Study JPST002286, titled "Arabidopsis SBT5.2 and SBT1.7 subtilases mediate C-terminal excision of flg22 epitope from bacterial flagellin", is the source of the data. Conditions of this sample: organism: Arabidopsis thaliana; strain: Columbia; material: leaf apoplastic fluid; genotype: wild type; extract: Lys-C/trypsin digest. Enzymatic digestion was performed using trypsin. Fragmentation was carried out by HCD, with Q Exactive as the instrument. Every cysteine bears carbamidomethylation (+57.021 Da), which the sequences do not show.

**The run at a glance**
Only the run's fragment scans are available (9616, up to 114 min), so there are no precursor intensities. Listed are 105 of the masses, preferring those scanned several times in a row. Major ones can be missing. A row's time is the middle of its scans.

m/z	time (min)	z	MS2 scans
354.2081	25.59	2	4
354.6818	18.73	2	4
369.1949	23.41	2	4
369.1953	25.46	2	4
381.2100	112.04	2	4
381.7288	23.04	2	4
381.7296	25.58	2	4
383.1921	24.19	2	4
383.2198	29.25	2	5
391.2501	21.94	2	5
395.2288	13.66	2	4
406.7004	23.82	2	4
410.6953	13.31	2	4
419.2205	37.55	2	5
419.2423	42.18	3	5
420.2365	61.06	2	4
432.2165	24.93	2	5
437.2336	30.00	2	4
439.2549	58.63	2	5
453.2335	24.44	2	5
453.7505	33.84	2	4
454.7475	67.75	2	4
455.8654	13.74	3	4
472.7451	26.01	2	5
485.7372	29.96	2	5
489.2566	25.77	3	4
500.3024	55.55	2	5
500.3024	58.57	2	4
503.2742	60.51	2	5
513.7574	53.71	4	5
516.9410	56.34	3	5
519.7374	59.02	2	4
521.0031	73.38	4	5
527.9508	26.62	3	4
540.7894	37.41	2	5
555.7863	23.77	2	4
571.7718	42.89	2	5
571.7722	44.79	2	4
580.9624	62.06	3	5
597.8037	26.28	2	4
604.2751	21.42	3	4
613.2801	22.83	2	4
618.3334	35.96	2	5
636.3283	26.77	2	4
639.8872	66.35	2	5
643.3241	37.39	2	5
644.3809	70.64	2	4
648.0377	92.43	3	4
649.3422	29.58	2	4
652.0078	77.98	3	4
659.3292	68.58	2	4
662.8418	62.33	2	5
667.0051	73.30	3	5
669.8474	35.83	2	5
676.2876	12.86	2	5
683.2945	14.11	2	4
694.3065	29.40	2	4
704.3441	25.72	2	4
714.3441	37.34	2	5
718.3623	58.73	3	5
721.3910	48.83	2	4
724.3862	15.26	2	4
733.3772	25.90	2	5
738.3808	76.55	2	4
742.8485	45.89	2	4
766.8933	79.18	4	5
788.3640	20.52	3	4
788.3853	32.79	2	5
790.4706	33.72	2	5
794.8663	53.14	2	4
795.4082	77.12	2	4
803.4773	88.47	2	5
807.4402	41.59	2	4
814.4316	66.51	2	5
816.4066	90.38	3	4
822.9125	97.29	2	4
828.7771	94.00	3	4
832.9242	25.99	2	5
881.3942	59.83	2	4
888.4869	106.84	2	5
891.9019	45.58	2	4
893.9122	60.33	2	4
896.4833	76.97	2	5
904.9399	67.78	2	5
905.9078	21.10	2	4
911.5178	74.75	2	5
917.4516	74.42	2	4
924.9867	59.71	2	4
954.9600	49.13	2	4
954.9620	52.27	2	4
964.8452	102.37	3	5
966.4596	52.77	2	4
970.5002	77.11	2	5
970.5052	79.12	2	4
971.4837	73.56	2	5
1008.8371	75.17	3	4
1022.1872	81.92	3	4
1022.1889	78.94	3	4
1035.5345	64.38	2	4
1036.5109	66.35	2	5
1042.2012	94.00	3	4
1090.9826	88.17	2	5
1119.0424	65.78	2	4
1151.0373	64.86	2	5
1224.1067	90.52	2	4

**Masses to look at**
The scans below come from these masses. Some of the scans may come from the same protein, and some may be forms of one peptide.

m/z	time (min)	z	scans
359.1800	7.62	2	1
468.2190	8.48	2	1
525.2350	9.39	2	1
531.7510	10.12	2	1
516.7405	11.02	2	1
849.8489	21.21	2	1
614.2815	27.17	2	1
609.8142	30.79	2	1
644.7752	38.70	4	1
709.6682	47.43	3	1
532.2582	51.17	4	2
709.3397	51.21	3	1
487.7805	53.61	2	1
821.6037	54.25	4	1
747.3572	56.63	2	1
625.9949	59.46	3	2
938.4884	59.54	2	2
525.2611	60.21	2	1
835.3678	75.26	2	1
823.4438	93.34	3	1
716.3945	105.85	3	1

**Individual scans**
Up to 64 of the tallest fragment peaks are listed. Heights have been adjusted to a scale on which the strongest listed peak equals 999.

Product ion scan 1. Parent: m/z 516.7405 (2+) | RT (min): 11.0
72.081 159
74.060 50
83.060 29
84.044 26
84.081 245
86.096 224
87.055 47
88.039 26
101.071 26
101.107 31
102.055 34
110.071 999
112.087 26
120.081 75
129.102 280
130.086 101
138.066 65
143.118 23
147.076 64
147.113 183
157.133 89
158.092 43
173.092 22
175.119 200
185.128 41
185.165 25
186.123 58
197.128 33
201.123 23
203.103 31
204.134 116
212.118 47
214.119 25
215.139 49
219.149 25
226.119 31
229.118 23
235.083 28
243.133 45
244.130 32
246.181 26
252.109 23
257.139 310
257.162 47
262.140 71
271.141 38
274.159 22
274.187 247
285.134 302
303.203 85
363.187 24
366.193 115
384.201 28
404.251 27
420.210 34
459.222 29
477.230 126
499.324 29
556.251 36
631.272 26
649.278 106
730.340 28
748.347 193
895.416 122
What it could be:
- HFVGDGGTDK [confident]
Source protein: hypothetical protein (AT9943_LOCUS12928, A0A7G2EV96, Arabidopsis thaliana)
Marked peaks: 147.113 = y1 +K | 262.140 = y2 +D | 363.187 = y3 +T | 420.210 = y4 +G | 477.230 = y5 +G | 649.278 = y7 +GD | 748.347 = y8 +V | 895.416 = y9 +F | 285.134 = b2 +HF | 384.201 = b3 +V | 556.251 = b5 +GD | 129.102 = y1-H2O | 130.086 = y1-NH3 | 244.130 = y2-H2O | 459.222 = y5-H2O | 631.272 = y7-H2O | 730.340 = y8-H2O | 366.193 = b3-H2O | 257.139 = a2 | 72.081 = imm. V | 74.060 = imm. T | 84.081 = imm. K-NH3 | 88.039 = imm. D | 101.107 = imm. K | 110.071 = imm. H | 120.081 = imm. F

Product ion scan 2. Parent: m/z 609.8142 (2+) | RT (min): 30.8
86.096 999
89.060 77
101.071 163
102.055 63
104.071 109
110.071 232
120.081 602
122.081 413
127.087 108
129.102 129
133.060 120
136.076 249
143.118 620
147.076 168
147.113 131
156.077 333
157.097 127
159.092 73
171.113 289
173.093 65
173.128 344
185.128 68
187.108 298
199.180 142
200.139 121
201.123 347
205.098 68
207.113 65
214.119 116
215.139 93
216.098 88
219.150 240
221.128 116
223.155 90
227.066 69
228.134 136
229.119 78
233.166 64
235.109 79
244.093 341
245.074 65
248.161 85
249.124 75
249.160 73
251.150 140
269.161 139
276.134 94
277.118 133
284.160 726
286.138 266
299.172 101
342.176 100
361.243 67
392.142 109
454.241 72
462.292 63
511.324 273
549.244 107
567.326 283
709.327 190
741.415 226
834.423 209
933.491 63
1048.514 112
What it could be:
- GLDVDQETLTK [confident]
Source protein: Presequence protease 1, chloroplastic/mitochondrial (PREP1, Q9LJL3, Arabidopsis thaliana)
Marked peaks: 147.113 = y1 +K | 248.161 = y2 +T | 361.243 = y3 +L | 462.292 = y4 +T | 834.423 = y7 +DQE | 933.491 = y8 +V | 1048.514 = y9 +D | 171.113 = b2 +GL | 286.138 = b3 +D | 129.102 = y1-H2O | 143.118 = a2 | 86.096 = imm. L/I | 101.071 = imm. Q | 102.055 = imm. E

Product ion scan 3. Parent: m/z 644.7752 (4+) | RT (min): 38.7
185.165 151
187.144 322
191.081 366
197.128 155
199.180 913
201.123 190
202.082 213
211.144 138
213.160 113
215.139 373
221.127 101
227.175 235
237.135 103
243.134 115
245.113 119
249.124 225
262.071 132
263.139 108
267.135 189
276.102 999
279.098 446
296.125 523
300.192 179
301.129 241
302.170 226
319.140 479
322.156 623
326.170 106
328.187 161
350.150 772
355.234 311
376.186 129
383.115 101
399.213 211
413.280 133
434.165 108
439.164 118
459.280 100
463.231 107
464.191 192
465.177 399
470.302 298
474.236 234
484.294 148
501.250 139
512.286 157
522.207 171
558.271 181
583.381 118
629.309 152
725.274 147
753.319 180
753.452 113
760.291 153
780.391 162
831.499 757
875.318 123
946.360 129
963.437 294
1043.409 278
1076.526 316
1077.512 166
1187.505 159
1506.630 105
What it could be:
- IISNCDGSSHPLDHPADYYDYH [probable]
Source protein: Alpha-L-arabinofuranosidase 1 (ASD1, Q9SG80, Arabidopsis thaliana)
Marked peaks: 319.140 = y2 +YH | 434.165 = y3 +D | 760.291 = y5 +YY | 875.318 = y6 +D | 946.360 = y7 +A | 1043.409 = y8 +P | 522.207 = y8 2+ | 753.319 = y12 2+ | 227.175 = b2 +II | 301.129 = y2-H2O | 199.180 = a2

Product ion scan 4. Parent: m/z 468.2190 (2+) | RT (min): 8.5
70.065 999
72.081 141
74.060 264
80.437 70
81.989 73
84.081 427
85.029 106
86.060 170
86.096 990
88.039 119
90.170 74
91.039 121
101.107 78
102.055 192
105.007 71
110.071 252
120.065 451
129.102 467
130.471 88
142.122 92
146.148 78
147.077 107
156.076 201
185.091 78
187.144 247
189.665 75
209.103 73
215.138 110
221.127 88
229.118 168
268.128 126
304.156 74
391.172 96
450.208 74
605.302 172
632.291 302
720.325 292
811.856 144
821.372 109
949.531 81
What it could be: no peptide assigned

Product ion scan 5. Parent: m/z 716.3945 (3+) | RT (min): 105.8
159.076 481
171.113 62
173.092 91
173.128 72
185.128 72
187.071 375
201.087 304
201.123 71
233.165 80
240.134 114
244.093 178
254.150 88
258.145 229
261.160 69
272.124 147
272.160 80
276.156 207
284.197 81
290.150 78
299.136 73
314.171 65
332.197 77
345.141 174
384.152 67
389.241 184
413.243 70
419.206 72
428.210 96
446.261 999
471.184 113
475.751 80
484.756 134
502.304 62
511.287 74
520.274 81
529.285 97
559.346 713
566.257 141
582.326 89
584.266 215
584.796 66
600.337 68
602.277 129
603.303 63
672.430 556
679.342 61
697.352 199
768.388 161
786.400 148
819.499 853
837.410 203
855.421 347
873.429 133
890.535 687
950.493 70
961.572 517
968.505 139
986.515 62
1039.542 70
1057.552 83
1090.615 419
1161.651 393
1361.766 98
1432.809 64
What it could be:
- DAGTGSLLASLAEAAFLIGLEK [confident]
Source protein: Alpha-L-arabinofuranosidase 1 (ASD1, Q9SG80, Arabidopsis thaliana)
Marked peaks: 276.156 = y2 +EK | 389.241 = y3 +L | 446.261 = y4 +G | 559.346 = y5 +I | 672.430 = y6 +L | 819.499 = y7 +F | 890.535 = y8 +A | 961.572 = y9 +A | 1090.615 = y10 +E | 1161.651 = y11 +A | 1361.766 = y13 +SL | 1432.809 = y14 +A | 187.071 = b2 +DA | 244.093 = b3 +G | 345.141 = b4 +T | 602.277 = b7 +GSL | 786.400 = b9 +LA | 873.429 = b10 +S | 986.515 = b11 +L | 1057.552 = b12 +A | 258.145 = y2-H2O | 384.152 = b5-H2O | 471.184 = b6-H2O | 584.266 = b7-H2O | 697.352 = b8-H2O | 768.388 = b9-H2O | 855.421 = b10-H2O | 968.505 = b11-H2O | 1039.542 = b12-H2O | 159.076 = a2 | 171.113 = IG internal | 173.092 = AE-CO internal | 173.128 = SL-CO internal | 185.128 = LA internal | 201.087 = AE internal | 201.123 = SL internal | 233.165 = FL-CO internal | 254.150 = LAS-H2O internal | 261.160 = FL internal | 272.124 = AEA internal | 272.160 = LAS internal | 284.197 = LIG internal | 290.150 = AAF internal | 314.171 = LAE internal | 332.197 = AFL internal | 413.243 = IGLE internal

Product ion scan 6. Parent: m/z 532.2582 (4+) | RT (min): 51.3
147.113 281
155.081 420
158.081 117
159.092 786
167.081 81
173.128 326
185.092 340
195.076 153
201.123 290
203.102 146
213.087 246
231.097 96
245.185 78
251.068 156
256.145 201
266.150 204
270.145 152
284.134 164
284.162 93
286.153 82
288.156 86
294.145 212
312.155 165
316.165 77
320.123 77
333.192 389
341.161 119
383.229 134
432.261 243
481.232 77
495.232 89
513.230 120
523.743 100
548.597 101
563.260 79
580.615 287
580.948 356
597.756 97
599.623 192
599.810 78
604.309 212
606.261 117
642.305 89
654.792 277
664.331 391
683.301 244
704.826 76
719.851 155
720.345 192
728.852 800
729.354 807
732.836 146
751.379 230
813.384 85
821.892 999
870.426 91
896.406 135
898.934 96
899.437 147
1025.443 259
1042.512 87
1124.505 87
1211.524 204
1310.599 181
What it could be:
- ETVGPWEERPGHFGDVWK [confident]
Source protein: Alpha-L-arabinofuranosidase 1 (ASD1, Q9SG80, Arabidopsis thaliana)
Marked peaks: 147.113 = y1 +K | 333.192 = y2 +W | 432.261 = y3 +V | 604.309 = y5 +GD | 751.379 = y6 +F | 1042.512 = y9 +PGH | 599.810 = y10 2+ +R | 664.331 = y11 2+ +E | 728.852 = y12 2+ +E | 821.892 = y13 2+ +W | 870.426 = y14 2+ +P | 580.615 = y14 3+ | 898.934 = y15 2+ +G | 599.623 = y15 3+ | 231.097 = b2 +ET | 316.165 = y2-NH3 | 294.145 = y5-NH3 2+ | 719.851 = y12-H2O 2+ | 720.345 = y12-NH3 2+ | 813.384 = y13-NH3 2+ | 213.087 = b2-H2O | 312.155 = b3-H2O | 203.102 = a2 | 155.081 = GP internal | 173.128 = TV-CO internal | 201.123 = TV internal | 286.153 = ER internal | 320.123 = FGD internal | 341.161 = GPW internal | 159.092 = imm. W | 580.948 = y14 3+ isotope | 729.354 = y12 2+ isotope | 899.437 = y15 2+ isotope

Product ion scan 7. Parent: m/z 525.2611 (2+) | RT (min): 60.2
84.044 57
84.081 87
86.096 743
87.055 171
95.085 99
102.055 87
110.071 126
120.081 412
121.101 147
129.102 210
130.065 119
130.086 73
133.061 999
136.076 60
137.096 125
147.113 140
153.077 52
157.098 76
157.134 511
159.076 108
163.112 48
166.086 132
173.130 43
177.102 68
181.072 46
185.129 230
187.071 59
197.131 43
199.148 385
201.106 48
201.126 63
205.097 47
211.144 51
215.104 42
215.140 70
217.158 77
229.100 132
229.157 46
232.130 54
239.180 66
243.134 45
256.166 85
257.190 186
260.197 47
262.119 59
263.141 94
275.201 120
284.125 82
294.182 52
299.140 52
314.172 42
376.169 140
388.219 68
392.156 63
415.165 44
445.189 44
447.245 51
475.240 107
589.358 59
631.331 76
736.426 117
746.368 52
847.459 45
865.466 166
What it could be: none found

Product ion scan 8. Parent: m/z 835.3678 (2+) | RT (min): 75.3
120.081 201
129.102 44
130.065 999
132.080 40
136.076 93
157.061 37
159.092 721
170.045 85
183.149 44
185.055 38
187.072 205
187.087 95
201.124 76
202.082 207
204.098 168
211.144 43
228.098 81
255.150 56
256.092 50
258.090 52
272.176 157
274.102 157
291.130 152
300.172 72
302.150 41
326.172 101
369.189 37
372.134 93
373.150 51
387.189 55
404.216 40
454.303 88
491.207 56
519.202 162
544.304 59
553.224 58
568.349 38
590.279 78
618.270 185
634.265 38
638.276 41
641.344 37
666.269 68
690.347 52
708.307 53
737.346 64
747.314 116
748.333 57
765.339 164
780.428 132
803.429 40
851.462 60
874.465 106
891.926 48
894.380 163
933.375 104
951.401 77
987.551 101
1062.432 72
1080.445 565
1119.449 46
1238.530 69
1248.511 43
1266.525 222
What it could be:
- FPGGCFVEGEWLSNA [confident]
Source protein: Alpha-L-arabinofuranosidase 1 (ASD1, Q9SG80, Arabidopsis thaliana)
Marked peaks: 204.098 = y2 +NA | 291.130 = y3 +S | 404.216 = y4 +L | 302.150 = b3 +FPG | 519.202 = b5 +GC | 666.269 = b6 +F | 765.339 = b7 +V | 894.380 = b8 +E | 951.401 = b9 +G | 1080.445 = b10 +E | 1266.525 = b11 +W | 187.072 = y2-NH3 | 274.102 = y3-NH3 | 387.189 = y4-NH3 | 1062.432 = b10-H2O | 1248.511 = b11-H2O | 491.207 = a5 | 638.276 = a6 | 737.346 = a7 | 1238.530 = a11 | 201.124 = LS internal | 202.082 = SN internal | 272.176 = WL-CO internal | 300.172 = WL internal | 372.134 = PGGC internal | 373.150 = GEW internal | 618.270 = PGGCFV internal | 120.081 = imm. F | 159.092 = imm. W

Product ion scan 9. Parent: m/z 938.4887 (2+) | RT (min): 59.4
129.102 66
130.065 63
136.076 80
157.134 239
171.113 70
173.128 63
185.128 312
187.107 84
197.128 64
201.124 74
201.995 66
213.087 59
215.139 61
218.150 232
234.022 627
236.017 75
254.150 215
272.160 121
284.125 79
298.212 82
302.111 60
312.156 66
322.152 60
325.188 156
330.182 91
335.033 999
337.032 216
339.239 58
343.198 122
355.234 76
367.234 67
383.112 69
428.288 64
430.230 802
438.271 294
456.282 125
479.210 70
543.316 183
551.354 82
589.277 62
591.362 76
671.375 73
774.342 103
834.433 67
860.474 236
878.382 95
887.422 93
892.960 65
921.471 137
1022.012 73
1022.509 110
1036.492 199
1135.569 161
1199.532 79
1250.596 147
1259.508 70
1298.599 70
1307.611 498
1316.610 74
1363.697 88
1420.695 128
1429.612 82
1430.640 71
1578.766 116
What it could be:
- AIIGTIGDVDSYQLPDAK [confident]
Source protein: Presequence protease 1, chloroplastic/mitochondrial (PREP1, Q9LJL3, Arabidopsis thaliana) (or a close relative)
Marked peaks: 218.150 = y2 +AK | 430.230 = y4 +PD | 543.316 = y5 +L | 671.375 = y6 +Q | 834.433 = y7 +Y | 921.471 = y8 +S | 1036.492 = y9 +D | 1135.569 = y10 +V | 1250.596 = y11 +D | 1307.611 = y12 +G | 1420.695 = y13 +I | 1578.766 = y15 +GT | 185.128 = b2 +AI | 298.212 = b3 +I | 355.234 = b4 +G | 456.282 = b5 +T | 129.102 = y1-H2O | 201.124 = y2-NH3 | 438.271 = b5-H2O | 551.354 = b6-H2O | 157.134 = a2 | 428.288 = a5 | 171.113 = IG internal | 197.128 = TI-H2O internal | 213.087 = PD internal | 215.139 = TI internal | 254.150 = IGT-H2O internal | 272.160 = IGT internal | 284.125 = PDA internal | 136.076 = imm. Y

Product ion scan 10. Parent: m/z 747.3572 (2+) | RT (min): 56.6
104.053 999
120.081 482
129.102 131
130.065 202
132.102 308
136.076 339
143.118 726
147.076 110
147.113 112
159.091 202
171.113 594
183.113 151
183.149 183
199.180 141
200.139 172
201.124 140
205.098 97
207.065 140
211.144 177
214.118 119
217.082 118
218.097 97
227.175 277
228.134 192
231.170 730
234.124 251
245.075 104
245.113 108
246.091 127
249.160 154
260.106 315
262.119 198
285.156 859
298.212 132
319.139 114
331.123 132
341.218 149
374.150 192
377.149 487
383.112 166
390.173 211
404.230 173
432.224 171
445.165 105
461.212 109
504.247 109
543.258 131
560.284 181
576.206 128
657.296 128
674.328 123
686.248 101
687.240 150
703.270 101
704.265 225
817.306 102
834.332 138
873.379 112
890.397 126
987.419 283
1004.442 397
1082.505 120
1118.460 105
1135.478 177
What it could be:
- AVNFGANSENMQVL [confident]
Source protein: Alpha-L-arabinofuranosidase 1 (ASD1, Q9SG80, Arabidopsis thaliana)
Marked peaks: 132.102 = y1 +L | 231.170 = y2 +V | 171.113 = b2 +AV | 285.156 = b3 +N | 432.224 = b4 +F | 560.284 = b6 +GA | 674.328 = b7 +N | 890.397 = b9 +SE | 1004.442 = b10 +N | 1135.478 = b11 +M | 341.218 = y3-H2O | 543.258 = b6-NH3 | 657.296 = b7-NH3 | 873.379 = b9-NH3 | 987.419 = b10-NH3 | 1118.460 = b11-NH3 | 143.118 = a2 | 404.230 = a4 | 200.139 = QV-CO internal | 205.098 = FG internal | 214.118 = VN internal | 217.082 = SE internal | 218.097 = NM-CO internal | 228.134 = QV internal | 234.124 = NF-CO internal | 246.091 = NM internal | 260.106 = MQ internal | 262.119 = NF internal | 319.139 = NFG internal | 331.123 = NSE internal | 374.150 = NMQ internal | 445.165 = NSEN internal | 104.053 = imm. M | 120.081 = imm. F

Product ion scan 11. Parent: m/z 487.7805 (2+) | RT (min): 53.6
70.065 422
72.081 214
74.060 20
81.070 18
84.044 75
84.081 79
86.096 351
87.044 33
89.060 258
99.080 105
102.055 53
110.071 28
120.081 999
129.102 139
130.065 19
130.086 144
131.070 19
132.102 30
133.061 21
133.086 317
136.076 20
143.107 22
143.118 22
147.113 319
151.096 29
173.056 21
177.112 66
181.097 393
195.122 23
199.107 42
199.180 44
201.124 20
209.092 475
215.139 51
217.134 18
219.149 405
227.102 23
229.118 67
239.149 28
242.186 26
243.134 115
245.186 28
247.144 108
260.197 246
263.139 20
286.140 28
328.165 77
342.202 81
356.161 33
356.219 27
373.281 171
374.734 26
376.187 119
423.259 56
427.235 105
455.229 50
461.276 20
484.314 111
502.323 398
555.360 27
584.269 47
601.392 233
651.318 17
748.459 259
What it could be:
- EPFVELLK [confident]
Source protein: Presequence protease 1, chloroplastic/mitochondrial (PREP1, Q9LJL3, Arabidopsis thaliana) (or a close relative)
Marked peaks: 147.113 = y1 +K | 260.197 = y2 +L | 373.281 = y3 +L | 502.323 = y4 +E | 601.392 = y5 +V | 748.459 = y6 +F | 374.734 = y6 2+ | 423.259 = y7 2+ +P | 227.102 = b2 +EP | 129.102 = y1-H2O | 130.086 = y1-NH3 | 242.186 = y2-H2O | 484.314 = y4-H2O | 209.092 = b2-H2O | 356.161 = b3-H2O | 455.229 = b4-H2O | 584.269 = b5-H2O | 102.055 = a1 | 199.107 = a2 | 201.124 = VE-CO internal | 215.139 = EL-CO internal | 219.149 = FV-CO internal | 229.118 = VE internal | 243.134 = EL internal | 247.144 = FV internal | 342.202 = VEL internal | 356.219 = ELL internal | 376.187 = FVE internal | 70.065 = imm. P | 72.081 = imm. V | 84.044 = imm. E-H2O | 84.081 = imm. K-NH3 | 86.096 = imm. L/I | 120.081 = imm. F

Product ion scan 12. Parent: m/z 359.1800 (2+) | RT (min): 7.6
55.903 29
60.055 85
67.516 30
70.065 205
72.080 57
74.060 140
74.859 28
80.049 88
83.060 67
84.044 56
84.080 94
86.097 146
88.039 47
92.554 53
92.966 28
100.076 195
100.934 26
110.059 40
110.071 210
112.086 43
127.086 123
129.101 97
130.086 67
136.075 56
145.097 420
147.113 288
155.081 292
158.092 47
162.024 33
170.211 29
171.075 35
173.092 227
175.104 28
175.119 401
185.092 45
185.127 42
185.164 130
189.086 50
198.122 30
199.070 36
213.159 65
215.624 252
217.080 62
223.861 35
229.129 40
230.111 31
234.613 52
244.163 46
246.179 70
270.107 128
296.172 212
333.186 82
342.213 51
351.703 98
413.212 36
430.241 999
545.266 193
What it could be:
- ATDPSAR [possible]
Source protein: Alpha-L-arabinofuranosidase 1 (ASD1, Q9SG80, Arabidopsis thaliana), if the peptide is right
Marked peaks: 175.119 = y1 +R | 333.186 = y3 +SA | 430.241 = y4 +P | 215.624 = y4 2+ | 545.266 = y5 +D | 173.092 = b2 +AT | 158.092 = y1-NH3 | 229.129 = y2-NH3 | 413.212 = y4-NH3 | 155.081 = b2-H2O | 270.107 = b3-H2O | 145.097 = a2 | 185.092 = PS internal | 189.086 = TD-CO internal | 199.070 = TD-H2O internal | 217.080 = TD internal | 70.065 = imm. P | 74.060 = imm. T | 88.039 = imm. D | 112.086 = imm. R-NH3

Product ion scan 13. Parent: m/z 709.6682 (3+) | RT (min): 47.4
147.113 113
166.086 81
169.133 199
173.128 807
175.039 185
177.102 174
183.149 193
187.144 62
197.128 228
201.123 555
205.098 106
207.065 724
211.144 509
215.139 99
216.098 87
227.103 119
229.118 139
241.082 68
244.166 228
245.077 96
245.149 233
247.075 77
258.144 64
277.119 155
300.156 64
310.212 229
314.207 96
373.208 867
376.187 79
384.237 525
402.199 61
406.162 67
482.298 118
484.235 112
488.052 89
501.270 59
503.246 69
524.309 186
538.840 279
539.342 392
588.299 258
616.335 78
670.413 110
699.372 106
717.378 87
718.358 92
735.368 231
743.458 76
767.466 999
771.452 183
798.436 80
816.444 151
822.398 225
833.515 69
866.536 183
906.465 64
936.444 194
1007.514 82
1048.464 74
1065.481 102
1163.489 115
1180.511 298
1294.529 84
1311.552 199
What it could be:
- TVLTSTNVMDENSFSQPEK [confident]
Source protein: Alpha-L-arabinofuranosidase 1 (ASD1, Q9SG80, Arabidopsis thaliana)
Marked peaks: 147.113 = y1 +K | 373.208 = y3 +PE | 501.270 = y4 +Q | 588.299 = y5 +S | 735.368 = y6 +F | 822.398 = y7 +S | 936.444 = y8 +N | 1065.481 = y9 +E | 1180.511 = y10 +D | 1311.552 = y11 +M | 201.123 = b2 +TV | 314.207 = b3 +L | 717.378 = b7 | 816.444 = b8 +V | 258.144 = y2-H2O | 484.235 = y4-NH3 | 1048.464 = y9-NH3 | 1163.489 = y10-NH3 | 1294.529 = y11-NH3 | 699.372 = b7-H2O | 798.436 = b8-H2O | 173.128 = a2 | 402.199 = STNV internal

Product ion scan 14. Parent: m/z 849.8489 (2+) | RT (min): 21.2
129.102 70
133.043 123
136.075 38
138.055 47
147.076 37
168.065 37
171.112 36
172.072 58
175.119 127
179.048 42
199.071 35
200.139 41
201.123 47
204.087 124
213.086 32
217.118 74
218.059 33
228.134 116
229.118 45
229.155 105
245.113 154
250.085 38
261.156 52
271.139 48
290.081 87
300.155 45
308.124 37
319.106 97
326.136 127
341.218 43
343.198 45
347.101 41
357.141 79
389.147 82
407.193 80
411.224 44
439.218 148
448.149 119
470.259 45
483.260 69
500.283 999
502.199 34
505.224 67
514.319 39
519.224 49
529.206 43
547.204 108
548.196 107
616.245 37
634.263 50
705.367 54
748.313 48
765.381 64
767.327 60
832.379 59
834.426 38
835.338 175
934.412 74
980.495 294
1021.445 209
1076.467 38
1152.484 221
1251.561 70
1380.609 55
What it could be:
- TGCEVMSVSNEDENK [confident]
Source protein: Presequence protease 1, chloroplastic/mitochondrial (PREP1, Q9LJL3, Arabidopsis thaliana)
Marked peaks: 261.156 = y2 +NK | 505.224 = y4 +DE | 634.263 = y5 +E | 748.313 = y6 +N | 835.338 = y7 +S | 934.412 = y8 +V | 1021.445 = y9 +S | 1152.484 = y10 +M | 1251.561 = y11 +V | 1380.609 = y12 +E | 319.106 = b3 +TGC | 448.149 = b4 +E | 129.102 = y1-H2O | 529.206 = b5-H2O | 347.101 = GCE internal | 389.147 = CEV internal | 133.043 = imm. C(cam)

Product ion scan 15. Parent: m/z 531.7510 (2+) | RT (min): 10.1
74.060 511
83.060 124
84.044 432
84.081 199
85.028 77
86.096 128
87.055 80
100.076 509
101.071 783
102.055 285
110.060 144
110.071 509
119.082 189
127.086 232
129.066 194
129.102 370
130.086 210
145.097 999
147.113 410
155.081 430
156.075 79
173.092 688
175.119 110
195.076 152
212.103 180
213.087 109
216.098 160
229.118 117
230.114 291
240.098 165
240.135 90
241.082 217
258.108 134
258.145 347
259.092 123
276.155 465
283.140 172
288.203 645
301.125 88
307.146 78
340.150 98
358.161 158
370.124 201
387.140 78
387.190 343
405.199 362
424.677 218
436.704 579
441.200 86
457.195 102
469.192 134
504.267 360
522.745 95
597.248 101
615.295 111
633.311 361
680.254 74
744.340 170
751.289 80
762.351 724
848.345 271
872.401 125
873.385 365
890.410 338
What it could be:
- ATQEEVEEK [confident]
Source protein: Presequence protease 1, chloroplastic/mitochondrial (PREP1, Q9LJL3, Arabidopsis thaliana)
Marked peaks: 147.113 = y1 +K | 276.155 = y2 +E | 405.199 = y3 +E | 504.267 = y4 +V | 633.311 = y5 +E | 762.351 = y6 +E | 890.410 = y7 +Q | 173.092 = b2 +AT | 129.102 = y1-H2O | 130.086 = y1-NH3 | 258.145 = y2-H2O | 387.190 = y3-H2O | 615.295 = y5-H2O | 744.340 = y6-H2O | 872.401 = y7-H2O | 873.385 = y7-NH3 | 436.704 = y7-H2O 2+ | 155.081 = b2-H2O | 283.140 = b3-H2O | 145.097 = a2 | 522.745 = p-H2O 2+ | 212.103 = TQ-H2O internal | 229.118 = EV internal | 230.114 = TQ internal | 240.098 = QE-H2O internal | 241.082 = EE-H2O internal | 258.108 = QE internal | 259.092 = EE internal | 340.150 = EEV-H2O internal | 358.161 = EEV internal | 74.060 = imm. T | 84.044 = imm. E-H2O | 84.081 = imm. K-NH3 | 101.071 = imm. Q | 102.055 = imm. E

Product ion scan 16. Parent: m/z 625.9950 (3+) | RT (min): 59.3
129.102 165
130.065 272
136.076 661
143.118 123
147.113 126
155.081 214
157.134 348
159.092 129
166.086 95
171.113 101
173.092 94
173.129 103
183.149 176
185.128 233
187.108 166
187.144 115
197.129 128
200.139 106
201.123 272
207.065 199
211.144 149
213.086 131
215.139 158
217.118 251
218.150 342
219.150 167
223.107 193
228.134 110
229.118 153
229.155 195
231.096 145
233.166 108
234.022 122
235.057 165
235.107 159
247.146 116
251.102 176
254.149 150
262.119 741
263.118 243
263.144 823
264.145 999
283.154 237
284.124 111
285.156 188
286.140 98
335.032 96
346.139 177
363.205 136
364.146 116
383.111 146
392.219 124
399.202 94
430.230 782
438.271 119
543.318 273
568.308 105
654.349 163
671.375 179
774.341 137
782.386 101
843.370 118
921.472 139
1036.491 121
Same neutral mass as scan 9, in a different charge state and at about the same time. Shared peaks include scan 9's b2, y2, y4, y5, y6, y8 and y9.
What it could be:
- AIIGTIGDVDSYQLPDAK [probable]
Source protein: Presequence protease 1, chloroplastic/mitochondrial (PREP1, Q9LJL3, Arabidopsis thaliana) (or a close relative)
Marked peaks: 147.113 = y1 +K | 218.150 = y2 +A | 430.230 = y4 +PD | 543.318 = y5 +L | 671.375 = y6 +Q | 921.472 = y8 +SY | 1036.491 = y9 +D | 185.128 = b2 +AI | 129.102 = y1-H2O | 200.139 = y2-H2O | 201.123 = y2-NH3 | 654.349 = y6-NH3 | 438.271 = b5-H2O | 157.134 = a2 | 284.124 = PDA internal | 286.140 = IGD internal | 136.076 = imm. Y

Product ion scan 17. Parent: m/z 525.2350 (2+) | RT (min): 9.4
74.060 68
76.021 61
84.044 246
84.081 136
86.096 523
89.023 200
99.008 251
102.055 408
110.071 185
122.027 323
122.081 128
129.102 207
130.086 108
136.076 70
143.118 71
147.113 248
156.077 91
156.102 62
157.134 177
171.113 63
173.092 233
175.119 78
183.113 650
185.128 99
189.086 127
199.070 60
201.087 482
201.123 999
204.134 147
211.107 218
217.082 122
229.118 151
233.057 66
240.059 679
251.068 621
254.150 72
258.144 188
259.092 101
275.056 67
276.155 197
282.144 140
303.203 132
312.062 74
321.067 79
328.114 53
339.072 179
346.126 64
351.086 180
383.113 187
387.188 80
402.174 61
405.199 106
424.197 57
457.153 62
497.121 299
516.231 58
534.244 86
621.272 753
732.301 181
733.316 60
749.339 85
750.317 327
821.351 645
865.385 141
What it could be:
- EVAESEEEK [confident]
Source protein: Ran-binding protein 1 homolog a (RANBP1A, Q9LMK7, Arabidopsis thaliana) (or a close relative)
Marked peaks: 147.113 = y1 +K | 276.155 = y2 +E | 405.199 = y3 +E | 534.244 = y4 +E | 621.272 = y5 +S | 750.317 = y6 +E | 821.351 = y7 +A | 229.118 = b2 +EV | 516.231 = b5 +AES | 129.102 = y1-H2O | 130.086 = y1-NH3 | 258.144 = y2-H2O | 387.188 = y3-H2O | 732.301 = y6-H2O | 402.174 = y7-H2O 2+ | 211.107 = b2-H2O | 282.144 = b3-H2O | 102.055 = a1 | 201.123 = a2 | 328.114 = ESE-H2O internal | 346.126 = ESE internal | 84.044 = imm. E-H2O | 84.081 = imm. K-NH3

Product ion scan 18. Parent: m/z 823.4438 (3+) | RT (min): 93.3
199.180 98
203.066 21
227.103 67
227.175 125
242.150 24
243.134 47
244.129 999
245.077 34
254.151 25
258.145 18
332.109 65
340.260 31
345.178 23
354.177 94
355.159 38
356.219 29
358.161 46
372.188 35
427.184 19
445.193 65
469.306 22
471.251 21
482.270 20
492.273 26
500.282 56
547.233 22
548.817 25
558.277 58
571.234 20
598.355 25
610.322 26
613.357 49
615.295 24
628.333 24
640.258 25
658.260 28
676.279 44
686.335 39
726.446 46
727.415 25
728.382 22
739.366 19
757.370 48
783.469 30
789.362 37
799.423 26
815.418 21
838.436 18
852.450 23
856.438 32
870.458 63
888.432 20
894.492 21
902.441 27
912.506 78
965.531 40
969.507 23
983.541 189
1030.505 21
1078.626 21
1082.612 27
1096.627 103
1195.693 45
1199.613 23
What it could be:
- ILLESGLGEALVSSGLSDELLQPQ [confident]
Source protein: Presequence protease 1, chloroplastic/mitochondrial (PREP1, Q9LJL3, Arabidopsis thaliana)
Marked peaks: 244.129 = y2 +PQ | 372.188 = y3 +Q | 598.355 = y5 +LL | 227.175 = b2 +IL | 340.260 = b3 +L | 469.306 = b4 +E | 613.357 = b6 +SG | 726.446 = b7 +L | 783.469 = b8 +G | 912.506 = b9 +E | 983.541 = b10 +A | 1096.627 = b11 +L | 1195.693 = b12 +V | 227.103 = y2-NH3 | 354.177 = y3-H2O | 355.159 = y3-NH3 | 894.492 = b9-H2O | 965.531 = b10-H2O | 199.180 = a2 | 203.066 = SD internal | 242.150 = LQ internal | 243.134 = LE internal | 245.077 = DE internal | 258.145 = SGL internal | 332.109 = SDE internal | 345.178 = SSGL internal | 356.219 = LLE internal | 358.161 = DEL internal | 445.193 = LSDE internal

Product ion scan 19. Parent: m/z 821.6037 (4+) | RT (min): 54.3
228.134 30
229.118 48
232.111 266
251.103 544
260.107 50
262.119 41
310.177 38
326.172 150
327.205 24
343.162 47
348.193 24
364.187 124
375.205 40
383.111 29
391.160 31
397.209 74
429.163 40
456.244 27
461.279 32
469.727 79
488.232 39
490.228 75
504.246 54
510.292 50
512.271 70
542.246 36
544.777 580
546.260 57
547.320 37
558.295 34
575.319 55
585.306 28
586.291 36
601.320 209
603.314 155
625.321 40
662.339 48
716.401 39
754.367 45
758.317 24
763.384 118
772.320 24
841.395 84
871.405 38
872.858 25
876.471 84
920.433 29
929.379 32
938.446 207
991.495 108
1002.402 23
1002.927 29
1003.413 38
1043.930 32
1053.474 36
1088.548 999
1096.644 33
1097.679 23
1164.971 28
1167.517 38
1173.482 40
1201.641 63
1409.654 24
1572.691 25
What it could be:
- CVDDAHTFQQEGWHYELNDPSEDISYK [confident]
Source protein: Presequence protease 1, chloroplastic/mitochondrial (PREP1, Q9LJL3, Arabidopsis thaliana)
Marked peaks: 310.177 = y2 +YK | 397.209 = y3 +S | 510.292 = y4 +I | 625.321 = y5 +D | 754.367 = y6 +E | 841.395 = y7 +S | 938.446 = y8 +P | 469.727 = y8 2+ | 1053.474 = y9 +D | 1167.517 = y10 +N | 1409.654 = y12 +EL | 260.107 = b2 +CV | 1002.402 = b16 2+ | 1173.482 = b19 2+ +LND | 920.433 = y8-H2O | 1164.971 = b19-NH3 2+ | 232.111 = a2 | 343.162 = LND internal | 364.187 = ISY internal | 429.163 = DPSE internal | 542.246 = PSEDI internal

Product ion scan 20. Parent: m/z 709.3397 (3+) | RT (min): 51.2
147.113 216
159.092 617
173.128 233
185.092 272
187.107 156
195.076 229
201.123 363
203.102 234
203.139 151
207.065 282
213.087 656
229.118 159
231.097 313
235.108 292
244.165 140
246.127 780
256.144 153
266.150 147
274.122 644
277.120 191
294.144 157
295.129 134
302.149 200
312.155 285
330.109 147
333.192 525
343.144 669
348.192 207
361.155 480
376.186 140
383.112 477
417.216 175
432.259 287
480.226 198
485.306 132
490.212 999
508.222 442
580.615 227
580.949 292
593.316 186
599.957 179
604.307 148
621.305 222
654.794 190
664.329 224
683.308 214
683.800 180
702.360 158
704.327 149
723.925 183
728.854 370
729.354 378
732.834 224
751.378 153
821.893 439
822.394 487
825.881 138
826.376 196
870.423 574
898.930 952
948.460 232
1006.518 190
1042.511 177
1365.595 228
The same neutral mass as scan 6, at another charge and at about the same time. The peaks in common include that scan's y5, y6, y9, y11 2+, y12 2+, y13 2+, y14 2+ and y15 2+.
What it could be:
- ETVGPWEERPGHFGDVWK [confident]
Source protein: Alpha-L-arabinofuranosidase 1 (ASD1, Q9SG80, Arabidopsis thaliana)
Marked peaks: 147.113 = y1 +K | 333.192 = y2 +W | 432.259 = y3 +V | 604.307 = y5 +GD | 751.378 = y6 +F | 376.186 = y6 2+ | 1042.511 = y9 +PGH | 664.329 = y11 2+ +ER | 728.854 = y12 2+ +E | 821.893 = y13 2+ +W | 870.423 = y14 2+ +P | 898.930 = y15 2+ +G | 948.460 = y16 2+ +V | 231.097 = b2 +ET | 294.144 = y5-NH3 2+ | 213.087 = b2-H2O | 312.155 = b3-H2O | 203.102 = a2 | 159.092 = imm. W | 729.354 = y12 2+ isotope | 822.394 = y13 2+ isotope

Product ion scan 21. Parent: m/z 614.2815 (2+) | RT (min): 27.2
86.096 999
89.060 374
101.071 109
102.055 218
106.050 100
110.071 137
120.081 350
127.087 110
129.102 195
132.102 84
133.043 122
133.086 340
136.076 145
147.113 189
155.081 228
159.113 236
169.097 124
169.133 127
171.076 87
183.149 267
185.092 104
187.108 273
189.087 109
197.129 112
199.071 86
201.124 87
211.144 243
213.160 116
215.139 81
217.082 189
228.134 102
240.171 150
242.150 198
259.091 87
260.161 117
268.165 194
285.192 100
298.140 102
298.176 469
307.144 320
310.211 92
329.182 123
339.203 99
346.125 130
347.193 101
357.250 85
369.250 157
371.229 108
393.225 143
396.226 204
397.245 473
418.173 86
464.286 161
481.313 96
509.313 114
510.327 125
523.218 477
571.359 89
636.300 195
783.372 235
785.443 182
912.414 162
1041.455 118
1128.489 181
What it could be:
- VSEEFISECK [confident]
Source protein: Presequence protease 1, chloroplastic/mitochondrial (PREP1, Q9LJL3, Arabidopsis thaliana) (or a close relative)
Marked peaks: 147.113 = y1 +K | 307.144 = y2 +C | 523.218 = y4 +SE | 636.300 = y5 +I | 783.372 = y6 +F | 912.414 = y7 +E | 1041.455 = y8 +E | 1128.489 = y9 +S | 187.108 = b2 +VS | 129.102 = y1-H2O | 418.173 = y3-H2O | 169.097 = b2-H2O | 298.140 = b3-H2O | 159.113 = a2 | 346.125 = SEE internal | 86.096 = imm. L/I | 102.055 = imm. E | 120.081 = imm. F | 133.043 = imm. C(cam)

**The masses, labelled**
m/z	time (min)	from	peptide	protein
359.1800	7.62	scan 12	ATDPSAR (only a guess)	ASD1, if the peptide is right
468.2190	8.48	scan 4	unassigned	-
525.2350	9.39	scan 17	EVAESEEEK	RANBP1A (or a close relative)
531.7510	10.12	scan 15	ATQEEVEEK	PREP1
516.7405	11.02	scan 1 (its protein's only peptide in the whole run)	HFVGDGGTDK	hypothetical protein (A0A7G2EV96) (rests on one peptide)
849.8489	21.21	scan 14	TGCEVMSVSNEDENK	PREP1
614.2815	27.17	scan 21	VSEEFISECK	PREP1 (or a close relative)
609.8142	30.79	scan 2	GLDVDQETLTK	PREP1
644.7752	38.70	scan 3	IISNCDGSSHPLDHPADYYDYH	ASD1
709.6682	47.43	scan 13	TVLTSTNVMDENSFSQPEK	ASD1
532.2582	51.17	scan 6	ETVGPWEERPGHFGDVWK	ASD1
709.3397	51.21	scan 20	ETVGPWEERPGHFGDVWK	ASD1
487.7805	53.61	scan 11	EPFVELLK	PREP1 (or a close relative)
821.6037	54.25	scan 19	CVDDAHTFQQEGWHYELNDPSEDISYK	PREP1
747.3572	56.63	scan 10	AVNFGANSENMQVL	ASD1
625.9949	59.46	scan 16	AIIGTIGDVDSYQLPDAK	PREP1 (or a close relative)
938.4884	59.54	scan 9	AIIGTIGDVDSYQLPDAK	PREP1 (or a close relative)
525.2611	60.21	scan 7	unassigned	-
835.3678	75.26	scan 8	FPGGCFVEGEWLSNA	ASD1
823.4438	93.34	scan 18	ILLESGLGEALVSSGLSDELLQPQ	PREP1
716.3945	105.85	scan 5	DAGTGSLLASLAEAAFLIGLEK	ASD1

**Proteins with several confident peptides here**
- Scans 2, 9, 11, 14, 15, 16, 18, 19 and 21: 8 peptides of Presequence protease 1, chloroplastic/mitochondrial (PREP1, Q9LJL3, Arabidopsis thaliana). These scans cover residues 110-119, 130-144, 179-186, 230-256, 422-445, 573-581 and 978-1006 of its 1080 residues. 3 of the peptides could also come from a close relative.
- Scans 3, 5, 6, 8, 10, 13 and 20: 6 peptides of Alpha-L-arabinofuranosidase 1 (ASD1, Q9SG80, Arabidopsis thaliana). These scans cover residues 265-279, 284-301, 415-436, 472-493, 578-591 and 608-626 of its 678 residues. Scan 12 may belong here too.